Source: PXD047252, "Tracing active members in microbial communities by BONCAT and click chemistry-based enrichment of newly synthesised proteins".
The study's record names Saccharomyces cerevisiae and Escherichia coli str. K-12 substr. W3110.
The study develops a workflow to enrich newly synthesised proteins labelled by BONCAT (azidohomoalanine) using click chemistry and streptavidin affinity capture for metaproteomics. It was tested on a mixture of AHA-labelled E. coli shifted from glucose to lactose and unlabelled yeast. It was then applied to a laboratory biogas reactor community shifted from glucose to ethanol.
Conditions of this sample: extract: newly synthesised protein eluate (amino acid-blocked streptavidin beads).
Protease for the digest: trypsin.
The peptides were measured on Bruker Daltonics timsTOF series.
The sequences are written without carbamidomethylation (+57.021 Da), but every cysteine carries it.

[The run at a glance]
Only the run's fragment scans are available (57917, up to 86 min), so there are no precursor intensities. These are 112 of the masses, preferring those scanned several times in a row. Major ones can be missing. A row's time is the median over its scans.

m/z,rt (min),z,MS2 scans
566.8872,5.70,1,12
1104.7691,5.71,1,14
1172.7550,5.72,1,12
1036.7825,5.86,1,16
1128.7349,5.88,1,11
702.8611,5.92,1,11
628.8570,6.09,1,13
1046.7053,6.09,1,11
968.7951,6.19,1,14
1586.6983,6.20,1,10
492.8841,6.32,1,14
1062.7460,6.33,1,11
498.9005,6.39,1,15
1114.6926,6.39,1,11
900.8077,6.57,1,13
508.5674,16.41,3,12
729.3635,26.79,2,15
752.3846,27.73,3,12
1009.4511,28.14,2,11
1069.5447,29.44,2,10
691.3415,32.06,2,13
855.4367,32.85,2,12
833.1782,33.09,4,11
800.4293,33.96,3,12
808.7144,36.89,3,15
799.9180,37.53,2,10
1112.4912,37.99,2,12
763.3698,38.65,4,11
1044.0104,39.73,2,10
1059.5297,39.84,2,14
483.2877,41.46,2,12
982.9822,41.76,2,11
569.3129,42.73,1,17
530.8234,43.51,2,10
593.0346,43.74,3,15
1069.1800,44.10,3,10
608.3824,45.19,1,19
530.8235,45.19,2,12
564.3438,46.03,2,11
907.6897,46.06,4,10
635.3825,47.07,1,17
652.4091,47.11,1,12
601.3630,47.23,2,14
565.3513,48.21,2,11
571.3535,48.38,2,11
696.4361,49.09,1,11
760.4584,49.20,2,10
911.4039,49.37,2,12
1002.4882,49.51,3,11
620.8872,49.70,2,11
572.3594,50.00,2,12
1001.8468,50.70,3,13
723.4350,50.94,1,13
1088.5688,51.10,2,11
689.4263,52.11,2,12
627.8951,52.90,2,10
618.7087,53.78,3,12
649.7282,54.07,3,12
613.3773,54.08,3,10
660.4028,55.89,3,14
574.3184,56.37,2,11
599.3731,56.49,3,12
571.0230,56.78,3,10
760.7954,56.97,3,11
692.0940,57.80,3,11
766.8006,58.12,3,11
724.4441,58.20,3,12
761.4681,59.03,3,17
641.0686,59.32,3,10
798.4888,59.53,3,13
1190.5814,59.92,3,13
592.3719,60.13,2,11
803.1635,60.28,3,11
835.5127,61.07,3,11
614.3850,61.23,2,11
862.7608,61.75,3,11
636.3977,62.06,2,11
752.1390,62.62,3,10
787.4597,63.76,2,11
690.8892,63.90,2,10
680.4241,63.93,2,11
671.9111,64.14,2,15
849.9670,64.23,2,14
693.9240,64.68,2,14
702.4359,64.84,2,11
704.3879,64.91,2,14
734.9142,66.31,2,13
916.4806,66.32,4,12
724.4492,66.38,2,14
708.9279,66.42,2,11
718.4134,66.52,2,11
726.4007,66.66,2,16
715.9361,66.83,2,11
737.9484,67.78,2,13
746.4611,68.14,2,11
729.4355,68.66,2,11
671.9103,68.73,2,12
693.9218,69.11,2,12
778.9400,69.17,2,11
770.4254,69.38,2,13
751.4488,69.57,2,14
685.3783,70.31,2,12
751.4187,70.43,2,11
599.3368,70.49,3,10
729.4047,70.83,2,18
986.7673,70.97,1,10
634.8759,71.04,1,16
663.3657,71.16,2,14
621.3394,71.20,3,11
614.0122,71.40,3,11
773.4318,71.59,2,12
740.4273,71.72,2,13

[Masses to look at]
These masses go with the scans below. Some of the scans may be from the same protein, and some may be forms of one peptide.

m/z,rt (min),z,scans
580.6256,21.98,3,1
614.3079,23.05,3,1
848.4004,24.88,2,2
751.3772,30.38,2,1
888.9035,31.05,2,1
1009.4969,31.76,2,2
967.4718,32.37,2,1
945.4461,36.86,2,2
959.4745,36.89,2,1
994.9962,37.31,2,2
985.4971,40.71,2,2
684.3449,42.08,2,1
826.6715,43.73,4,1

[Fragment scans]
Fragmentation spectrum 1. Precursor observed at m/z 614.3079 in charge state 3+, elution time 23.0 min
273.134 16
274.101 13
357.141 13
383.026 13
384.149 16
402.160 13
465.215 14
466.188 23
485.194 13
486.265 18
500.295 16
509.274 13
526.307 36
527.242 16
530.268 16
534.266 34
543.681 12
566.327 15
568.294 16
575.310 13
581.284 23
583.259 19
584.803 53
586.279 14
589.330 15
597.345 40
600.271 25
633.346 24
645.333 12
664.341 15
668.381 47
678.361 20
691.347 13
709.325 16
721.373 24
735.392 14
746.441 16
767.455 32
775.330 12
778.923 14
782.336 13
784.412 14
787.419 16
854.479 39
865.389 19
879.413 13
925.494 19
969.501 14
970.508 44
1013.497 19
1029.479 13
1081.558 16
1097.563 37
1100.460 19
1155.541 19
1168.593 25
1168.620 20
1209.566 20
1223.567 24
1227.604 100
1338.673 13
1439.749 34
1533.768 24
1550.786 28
Best candidate: SGEQTAVAQDSVAAHLRT
How sure: 0.99
Source protein: Histidine--tRNA ligase (hisS, P60908)
Annotated peaks: {"y11^2": 584.803, "y6": 668.381, "y5": 597.345, "y8": 854.479, "y10": 1097.563, "y4": 526.307, "y14": 1439.749, "y7": 767.455, "y15-17": 1550.786, "b4-18": 384.149, "y15^2": 784.412, "y9": 969.501, "b5-18": 485.194, "b3": 274.101, "b4": 402.160, "y4-17": 509.274}

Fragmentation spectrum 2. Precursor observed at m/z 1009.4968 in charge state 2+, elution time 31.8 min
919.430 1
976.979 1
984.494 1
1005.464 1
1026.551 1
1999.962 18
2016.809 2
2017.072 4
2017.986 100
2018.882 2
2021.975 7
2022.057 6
Best candidate: QALDAAGFKDTAIMSYSTK
How sure: 0.60
Source protein: Delta-aminolevulinic acid dehydratase (hemB, P0ACB2), if the peptide is right
Annotated peaks: {"p": 2017.986}

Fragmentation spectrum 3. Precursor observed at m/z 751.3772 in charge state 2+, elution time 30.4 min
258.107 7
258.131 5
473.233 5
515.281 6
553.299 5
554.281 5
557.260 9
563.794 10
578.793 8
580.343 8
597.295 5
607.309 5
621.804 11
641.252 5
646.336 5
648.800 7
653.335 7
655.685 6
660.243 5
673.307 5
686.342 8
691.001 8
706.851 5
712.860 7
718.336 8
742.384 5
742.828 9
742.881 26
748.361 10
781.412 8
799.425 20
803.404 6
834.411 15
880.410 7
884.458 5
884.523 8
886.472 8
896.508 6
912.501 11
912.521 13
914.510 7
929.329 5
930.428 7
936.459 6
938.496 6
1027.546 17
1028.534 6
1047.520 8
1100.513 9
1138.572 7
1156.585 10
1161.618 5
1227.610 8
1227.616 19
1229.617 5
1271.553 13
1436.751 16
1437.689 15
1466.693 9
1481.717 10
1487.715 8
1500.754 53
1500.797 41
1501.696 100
Best candidate: EAIRESLLDEAQGA
How sure: 0.99
Source protein: Delta-aminolevulinic acid dehydratase (hemB, P0ACB2)
Annotated peaks: {"b7": 799.425, "b11": 1227.616, "b9": 1027.546, "b8": 912.521, "b10": 1156.585, "b6": 686.342, "b7-18": 781.412, "b10^2": 578.793, "b10-18": 1138.572, "y3-17": 258.107, "b13^2": 706.851}

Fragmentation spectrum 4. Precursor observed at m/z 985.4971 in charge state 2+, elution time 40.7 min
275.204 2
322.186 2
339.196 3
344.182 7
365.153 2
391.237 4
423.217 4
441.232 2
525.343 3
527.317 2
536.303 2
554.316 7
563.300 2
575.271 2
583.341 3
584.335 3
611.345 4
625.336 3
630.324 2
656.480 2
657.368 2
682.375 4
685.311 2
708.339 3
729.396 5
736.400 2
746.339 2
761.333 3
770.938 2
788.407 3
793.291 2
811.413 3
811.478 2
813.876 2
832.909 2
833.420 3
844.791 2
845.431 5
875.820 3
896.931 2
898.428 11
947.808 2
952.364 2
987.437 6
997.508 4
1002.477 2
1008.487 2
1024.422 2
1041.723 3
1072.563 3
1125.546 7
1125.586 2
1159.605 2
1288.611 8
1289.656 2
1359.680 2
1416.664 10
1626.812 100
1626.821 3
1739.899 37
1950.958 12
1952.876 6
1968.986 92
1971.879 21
Best candidate: TELPIGAYQVSGEYAMIK
How sure: 0.99
Source protein: Delta-aminolevulinic acid dehydratase (hemB, P0ACB2)
Annotated peaks: {"y16": 1739.899, "y8": 898.428, "y13": 1416.664, "y11": 1288.611, "y10": 1125.546, "b3": 344.182, "b5": 554.316, "b8": 845.431, "y9": 997.508, "b6": 611.345, "y3": 391.237, "b7": 682.375, "b4-18": 423.217, "y7": 811.413, "y5": 625.336, "b10": 1072.563, "a6": 583.341, "y15": 1626.821, "b4": 441.232, "y12": 1359.680, "internal PIGAYQ": 630.324, "b5-18": 536.303, "b11": 1159.605}

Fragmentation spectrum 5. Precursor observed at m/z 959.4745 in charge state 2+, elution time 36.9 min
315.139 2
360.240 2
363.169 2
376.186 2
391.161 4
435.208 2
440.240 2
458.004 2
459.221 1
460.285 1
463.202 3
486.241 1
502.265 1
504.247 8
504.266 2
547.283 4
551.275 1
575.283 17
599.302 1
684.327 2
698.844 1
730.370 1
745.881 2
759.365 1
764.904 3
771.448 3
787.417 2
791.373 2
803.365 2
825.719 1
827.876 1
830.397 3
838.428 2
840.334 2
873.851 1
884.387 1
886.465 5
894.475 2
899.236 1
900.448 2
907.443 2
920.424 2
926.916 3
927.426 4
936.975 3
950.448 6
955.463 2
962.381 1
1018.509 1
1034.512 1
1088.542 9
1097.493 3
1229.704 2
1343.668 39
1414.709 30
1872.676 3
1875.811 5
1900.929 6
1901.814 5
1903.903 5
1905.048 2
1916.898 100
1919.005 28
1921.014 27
Best candidate: GADFIAPSAAMDGQVQAIR
How sure: 0.90
Source protein: Delta-aminolevulinic acid dehydratase (hemB, P0ACB2)
Annotated peaks: {"y13": 1343.668, "y14": 1414.709, "b6": 575.283, "y10": 1088.542, "b5": 504.247, "y8": 886.465, "b4": 391.161, "a6": 547.283, "y7": 771.448, "b9": 830.397, "internal DFI": 376.186, "a4": 363.169, "b5-18": 486.241, "b8": 759.365, "y14-18^2": 698.844}

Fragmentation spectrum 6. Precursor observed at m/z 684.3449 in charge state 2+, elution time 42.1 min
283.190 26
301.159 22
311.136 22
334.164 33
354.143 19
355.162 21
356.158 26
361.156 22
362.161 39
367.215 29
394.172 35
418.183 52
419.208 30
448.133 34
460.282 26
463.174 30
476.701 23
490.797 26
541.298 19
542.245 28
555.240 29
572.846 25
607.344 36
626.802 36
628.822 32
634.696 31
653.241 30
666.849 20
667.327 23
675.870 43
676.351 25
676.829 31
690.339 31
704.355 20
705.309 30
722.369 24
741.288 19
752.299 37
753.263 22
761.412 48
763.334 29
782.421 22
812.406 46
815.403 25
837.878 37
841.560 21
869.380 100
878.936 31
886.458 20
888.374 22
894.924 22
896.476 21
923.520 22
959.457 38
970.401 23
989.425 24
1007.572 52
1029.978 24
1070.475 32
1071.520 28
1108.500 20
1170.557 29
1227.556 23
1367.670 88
Best candidate: no peptide assigned

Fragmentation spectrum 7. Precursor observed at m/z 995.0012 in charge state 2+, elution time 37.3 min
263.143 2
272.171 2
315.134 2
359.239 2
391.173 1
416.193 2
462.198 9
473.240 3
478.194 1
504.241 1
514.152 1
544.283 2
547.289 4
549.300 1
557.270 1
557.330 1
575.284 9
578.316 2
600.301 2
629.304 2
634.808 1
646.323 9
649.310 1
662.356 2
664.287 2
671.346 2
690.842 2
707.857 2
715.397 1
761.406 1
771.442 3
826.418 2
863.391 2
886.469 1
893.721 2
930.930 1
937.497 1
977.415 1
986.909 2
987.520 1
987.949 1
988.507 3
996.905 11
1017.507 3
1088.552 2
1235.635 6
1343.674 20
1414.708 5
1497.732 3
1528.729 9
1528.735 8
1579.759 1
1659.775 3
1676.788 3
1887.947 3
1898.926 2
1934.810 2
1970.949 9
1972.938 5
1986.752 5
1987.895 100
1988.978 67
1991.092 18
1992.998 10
Against scan 5, this peptide measures about 71.05 Da heavier. The peaks in common include scan 5's y7, y8, y10, y13 and y14. Shifted by that mass: that scan's b6 to 646.323 (b7 here).
Best candidate: AGADFIAPSAAMDGQVQAIR
How sure: 0.90
Source protein: Delta-aminolevulinic acid dehydratase (hemB, P0ACB2)
Annotated peaks: {"p": 1988.978, "y13": 1343.674, "b7": 646.323, "b6": 575.284, "b5": 462.198, "y14": 1414.708, "a6": 547.289, "y7": 771.442, "y9": 1017.507, "b4": 315.134, "y3": 359.239, "y10": 1088.552, "y14^2": 707.857, "y8": 886.469, "b6-18": 557.270}

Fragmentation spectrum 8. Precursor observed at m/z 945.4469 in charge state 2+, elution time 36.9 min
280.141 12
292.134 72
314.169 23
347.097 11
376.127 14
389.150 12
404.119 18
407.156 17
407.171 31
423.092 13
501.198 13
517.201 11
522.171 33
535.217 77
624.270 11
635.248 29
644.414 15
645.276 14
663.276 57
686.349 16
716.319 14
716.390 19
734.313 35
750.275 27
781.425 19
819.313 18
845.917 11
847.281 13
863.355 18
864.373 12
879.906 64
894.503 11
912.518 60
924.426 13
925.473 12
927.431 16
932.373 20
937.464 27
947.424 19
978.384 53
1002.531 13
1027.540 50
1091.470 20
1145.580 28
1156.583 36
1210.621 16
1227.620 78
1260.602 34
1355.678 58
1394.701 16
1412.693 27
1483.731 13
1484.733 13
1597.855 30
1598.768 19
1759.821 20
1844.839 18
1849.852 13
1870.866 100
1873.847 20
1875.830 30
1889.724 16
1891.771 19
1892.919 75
Against scan 3, this peptide measures about 388.14 Da heavier. Shared peaks include that scan's b6, b8, b9, b10 and b11.
Best candidate: EAIRESLLDEAQGADCL
How sure: 0.99
Source protein: Delta-aminolevulinic acid dehydratase (hemB, P0ACB2)
Annotated peaks: {"b11": 1227.620, "y5": 535.217, "y2": 292.134, "b16^2": 879.906, "b8": 912.518, "b12": 1355.678, "y6": 663.276, "y9": 978.384, "b9": 1027.540, "b10": 1156.583, "y7": 734.313, "b13": 1412.693, "b3": 314.169, "y10": 1091.470, "b7-18": 781.425, "b15": 1598.768, "y8": 863.355, "y3": 407.156, "b6": 686.349, "b13-18": 1394.701, "y6-18": 645.276, "b14 iso1": 1484.733, "b14": 1483.731, "y3-18": 389.150, "b8-18": 894.503, "y5-18": 517.201}

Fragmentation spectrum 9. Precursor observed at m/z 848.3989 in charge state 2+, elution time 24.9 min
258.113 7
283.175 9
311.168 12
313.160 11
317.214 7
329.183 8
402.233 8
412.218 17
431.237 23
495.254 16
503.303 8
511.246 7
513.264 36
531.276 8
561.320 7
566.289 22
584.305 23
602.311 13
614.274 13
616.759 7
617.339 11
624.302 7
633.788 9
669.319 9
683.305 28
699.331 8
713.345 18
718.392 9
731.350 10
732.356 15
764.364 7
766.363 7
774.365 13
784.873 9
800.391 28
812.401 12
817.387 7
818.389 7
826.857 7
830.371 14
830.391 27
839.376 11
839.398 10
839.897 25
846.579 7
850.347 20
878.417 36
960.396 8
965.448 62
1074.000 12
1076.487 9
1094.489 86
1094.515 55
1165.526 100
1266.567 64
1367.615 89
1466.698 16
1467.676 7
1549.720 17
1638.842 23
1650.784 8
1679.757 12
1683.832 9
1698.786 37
Best candidate: GATVTTAESCTGGWVAK
How sure: 0.99
Source protein: Nicotinamide-nucleotide amidohydrolase PncC (pncC, P0A6G3)
Annotated peaks: {"y11": 1165.526, "y13": 1367.615, "y10": 1094.489, "y12": 1266.567, "y9": 965.448, "y8": 878.417, "b6-18": 513.264, "b9-18": 800.391, "p-17^2": 839.897, "b7-18": 584.305, "b8-18": 713.345, "b16": 1549.720, "b5-18": 412.218, "y14": 1466.698, "b7": 602.311, "b4-18": 311.168, "y6": 617.339, "p-18^2": 839.398, "b8": 731.350, "y12^2": 633.788, "y7": 718.392, "y10-18": 1076.487, "b10-18": 960.396, "b6": 531.276, "b4": 329.183, "y4": 503.303, "y3": 317.214, "b9": 818.389}

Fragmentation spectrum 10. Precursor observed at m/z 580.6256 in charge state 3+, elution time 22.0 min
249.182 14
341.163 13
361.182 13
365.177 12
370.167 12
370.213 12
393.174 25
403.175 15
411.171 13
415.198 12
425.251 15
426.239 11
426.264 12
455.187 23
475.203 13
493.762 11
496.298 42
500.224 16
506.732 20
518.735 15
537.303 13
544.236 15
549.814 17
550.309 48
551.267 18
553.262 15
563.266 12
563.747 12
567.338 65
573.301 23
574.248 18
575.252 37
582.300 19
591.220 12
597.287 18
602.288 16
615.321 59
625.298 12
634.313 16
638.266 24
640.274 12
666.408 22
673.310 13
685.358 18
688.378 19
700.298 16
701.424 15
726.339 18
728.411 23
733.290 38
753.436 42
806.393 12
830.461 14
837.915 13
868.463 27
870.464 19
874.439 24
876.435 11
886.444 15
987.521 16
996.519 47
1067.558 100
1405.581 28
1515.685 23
Against scan 1, the neutral mass is about 101.05 Da lighter. Moved by the same mass: scan 1's y5 to 496.298 (y4 here), y6 to 567.338 (y5 here), y7 to 666.408 (y6 here), y8 to 753.436 (y7 here), y9 to 868.463 (y8 here).
Best candidate: SGEQTAVAQDSVAAHLR
How sure: 0.99
Source protein: Histidine--tRNA ligase (hisS, P60908)
Annotated peaks: {"y10": 1067.558, "y5": 567.338, "y5-17": 550.309, "y9": 996.519, "y4": 496.298, "y7": 753.436, "y8": 868.463, "y6": 666.408, "b6": 574.248, "b8-18": 726.339, "b7": 673.310}

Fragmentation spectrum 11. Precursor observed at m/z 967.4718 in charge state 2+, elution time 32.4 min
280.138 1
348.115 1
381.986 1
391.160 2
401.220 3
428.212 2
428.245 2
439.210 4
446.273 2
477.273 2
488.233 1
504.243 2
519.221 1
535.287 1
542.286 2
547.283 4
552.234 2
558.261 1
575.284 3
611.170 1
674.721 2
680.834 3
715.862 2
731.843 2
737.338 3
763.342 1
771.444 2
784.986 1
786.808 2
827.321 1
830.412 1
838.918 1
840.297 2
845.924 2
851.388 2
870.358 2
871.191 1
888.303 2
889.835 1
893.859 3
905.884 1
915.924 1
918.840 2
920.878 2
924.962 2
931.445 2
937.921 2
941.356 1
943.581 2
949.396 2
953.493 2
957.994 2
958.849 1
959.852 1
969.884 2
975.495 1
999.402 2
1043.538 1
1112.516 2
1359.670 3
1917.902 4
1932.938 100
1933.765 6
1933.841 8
Against scan 5, the neutral mass is about 15.99 Da heavier. Shared peaks include scan 5's b4, b5, b6, b9 and y7. Shifted by that mass: scan 5's y13 to 1359.670.
Best candidate: GADFIAPSAAM[Oxidation]DGQVQAIR
How sure: 0.70
Source protein: Delta-aminolevulinic acid dehydratase (hemB, P0ACB2), if the peptide is right
Annotated peaks: {"a6": 547.283, "b6": 575.284, "y13": 1359.670, "b4": 391.160, "y16^2": 845.924, "b5": 504.243, "y14^2": 715.862, "y7": 771.444, "b9": 830.412}

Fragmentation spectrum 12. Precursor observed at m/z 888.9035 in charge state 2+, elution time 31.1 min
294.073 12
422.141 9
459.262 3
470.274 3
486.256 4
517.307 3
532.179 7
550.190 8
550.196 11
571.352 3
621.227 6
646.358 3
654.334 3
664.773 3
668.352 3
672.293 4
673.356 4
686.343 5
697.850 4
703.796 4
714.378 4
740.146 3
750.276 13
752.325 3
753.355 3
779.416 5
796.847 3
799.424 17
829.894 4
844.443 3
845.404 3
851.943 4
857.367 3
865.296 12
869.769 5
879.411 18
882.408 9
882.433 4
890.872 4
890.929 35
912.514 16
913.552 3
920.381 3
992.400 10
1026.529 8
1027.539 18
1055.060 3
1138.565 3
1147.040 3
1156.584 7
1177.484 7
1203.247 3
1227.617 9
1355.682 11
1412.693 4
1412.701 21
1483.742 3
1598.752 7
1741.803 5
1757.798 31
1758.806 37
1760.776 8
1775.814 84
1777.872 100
Compared with scan 8, this peptide measures about 113.09 Da lighter. Recurring here: scan 8's b8, b9, b10, b11, b12, b13, b14 and b15. Moved by the same mass: scan 8's y3 to 294.073 (y2 here), y6 to 550.190 (y5 here), y7 to 621.227 (y6 here), y8 to 750.276 (y7 here), y9 to 865.296 (y8 here).
Best candidate: EAIRESLLDEAQGADC
How sure: 0.99
Source protein: Delta-aminolevulinic acid dehydratase (hemB, P0ACB2)
Annotated peaks: {"b13": 1412.701, "b9": 1027.539, "b7": 799.424, "b8": 912.514, "y7": 750.276, "y2": 294.073, "y8": 865.296, "b12": 1355.682, "b11": 1227.617, "y5": 550.190, "b10": 1156.584, "b15": 1598.752, "y5-18": 532.179, "y6": 621.227, "b6": 686.343, "b13-18^2": 697.850, "b4": 470.274, "b14": 1483.742, "b10-18": 1138.565}

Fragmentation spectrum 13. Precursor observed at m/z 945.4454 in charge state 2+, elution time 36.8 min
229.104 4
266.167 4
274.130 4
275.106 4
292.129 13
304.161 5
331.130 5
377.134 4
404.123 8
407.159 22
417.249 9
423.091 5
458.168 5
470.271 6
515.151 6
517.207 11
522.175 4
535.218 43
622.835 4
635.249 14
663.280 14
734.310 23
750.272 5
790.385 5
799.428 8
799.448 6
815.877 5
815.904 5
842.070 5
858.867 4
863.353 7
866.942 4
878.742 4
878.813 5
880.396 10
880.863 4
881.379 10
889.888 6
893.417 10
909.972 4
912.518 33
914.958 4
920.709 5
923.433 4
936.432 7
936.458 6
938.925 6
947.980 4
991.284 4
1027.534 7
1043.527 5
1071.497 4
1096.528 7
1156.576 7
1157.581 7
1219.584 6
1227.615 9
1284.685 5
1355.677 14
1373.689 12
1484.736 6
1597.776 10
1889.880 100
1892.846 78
The same precursor as scan 8 and at about the same time. The peaks in common include that scan's b11, b12, y2, y3, y5, y6, y7 and y8.
Best candidate: EAIRESLLDEAQGADCL
How sure: 0.99
Source protein: Delta-aminolevulinic acid dehydratase (hemB, P0ACB2)
Annotated peaks: {"p": 1889.880, "y5": 535.218, "b8": 912.518, "y7": 734.310, "y3": 407.159, "y6": 663.280, "b12": 1355.677, "y2": 292.129, "y5-18": 517.207, "b11": 1227.615, "internal GADC": 404.123, "b7": 799.428, "p-18^2": 936.432, "b10 iso1": 1157.581, "b9": 1027.534, "b10": 1156.576, "y8": 863.353, "b4": 470.271}

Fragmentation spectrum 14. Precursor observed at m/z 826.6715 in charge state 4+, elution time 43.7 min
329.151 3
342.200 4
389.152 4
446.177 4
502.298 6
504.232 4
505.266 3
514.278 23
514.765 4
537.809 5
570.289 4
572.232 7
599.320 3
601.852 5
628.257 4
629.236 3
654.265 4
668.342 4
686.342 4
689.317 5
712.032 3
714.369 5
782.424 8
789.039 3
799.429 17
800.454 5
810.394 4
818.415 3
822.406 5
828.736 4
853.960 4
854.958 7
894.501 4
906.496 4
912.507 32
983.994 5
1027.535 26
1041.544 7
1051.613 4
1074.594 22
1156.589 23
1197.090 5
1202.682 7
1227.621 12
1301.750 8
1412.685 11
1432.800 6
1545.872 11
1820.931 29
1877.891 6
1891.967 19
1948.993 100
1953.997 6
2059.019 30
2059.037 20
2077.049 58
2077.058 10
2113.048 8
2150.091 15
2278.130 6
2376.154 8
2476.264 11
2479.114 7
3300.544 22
Compared with scan 8, the neutral mass is about 1413.78 Da heavier. The peaks in common include that scan's b6, b8, b9, b10, b11 and b13. Shifted by that mass: that scan's y3 to 1820.931 (y16 here), y5 to 1948.993 (y18 here), y6 to 2077.058 (y19 here).
Best candidate: EAIRESLLDEAQGADCLMVKPAGAYLDIVR
How sure: 0.99
Source protein: Delta-aminolevulinic acid dehydratase (hemB, P0ACB2)
Annotated peaks: {"y18": 1948.993, "b8": 912.507, "y16": 1820.931, "b9": 1027.535, "b10": 1156.589, "b9^2": 514.278, "y10": 1074.594, "y19-18": 2059.037, "y17": 1891.967, "b7": 799.429, "b11": 1227.621, "b13": 1412.685, "y14": 1545.872, "y19": 2077.058, "y12": 1301.750, "y11": 1202.682, "y13": 1432.800, "y4": 502.298, "p-17^4": 822.406, "y10^2": 537.809, "y11^2": 601.852, "internal LLD": 342.200, "b6": 686.342, "internal CLMV": 504.232, "b10-17^2": 570.289, "b8-18": 894.501, "y8": 906.496, "b6-18": 668.342, "b9-18^2": 505.266, "b5": 599.320}

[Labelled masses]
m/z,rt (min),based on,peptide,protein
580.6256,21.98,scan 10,SGEQTAVAQDSVAAHLR,hisS
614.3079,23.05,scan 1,SGEQTAVAQDSVAAHLRT,hisS
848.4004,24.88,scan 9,GATVTTAESCTGGWVAK,pncC
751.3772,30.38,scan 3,EAIRESLLDEAQGA,hemB
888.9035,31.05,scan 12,EAIRESLLDEAQGADC,hemB
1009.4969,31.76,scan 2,QALDAAGFKDTAIMSYSTK (uncertain),"hemB, if the peptide is right"
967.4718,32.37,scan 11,GADFIAPSAAM[Oxidation]DGQVQAIR (uncertain),"hemB, if the peptide is right"
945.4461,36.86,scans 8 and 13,EAIRESLLDEAQGADCL,hemB
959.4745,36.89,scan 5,GADFIAPSAAMDGQVQAIR,hemB
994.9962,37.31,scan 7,AGADFIAPSAAMDGQVQAIR,hemB
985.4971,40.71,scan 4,TELPIGAYQVSGEYAMIK,hemB
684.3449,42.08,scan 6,unlabelled,-
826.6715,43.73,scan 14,EAIRESLLDEAQGADCLMVKPAGAYLDIVR,hemB

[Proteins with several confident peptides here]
- Scans 1 and 10: 2 peptides of Histidine--tRNA ligase (hisS, P60908). These scans cover residues 404-421 of its 424 residues.
- Scans 3, 4, 5, 7, 8, 12, 13 and 14: 7 peptides of Delta-aminolevulinic acid dehydratase (hemB, P0ACB2). These scans cover residues 157-176, 228-257 and 263-280 of its 324 residues. Scans 2 and 11 may belong here too.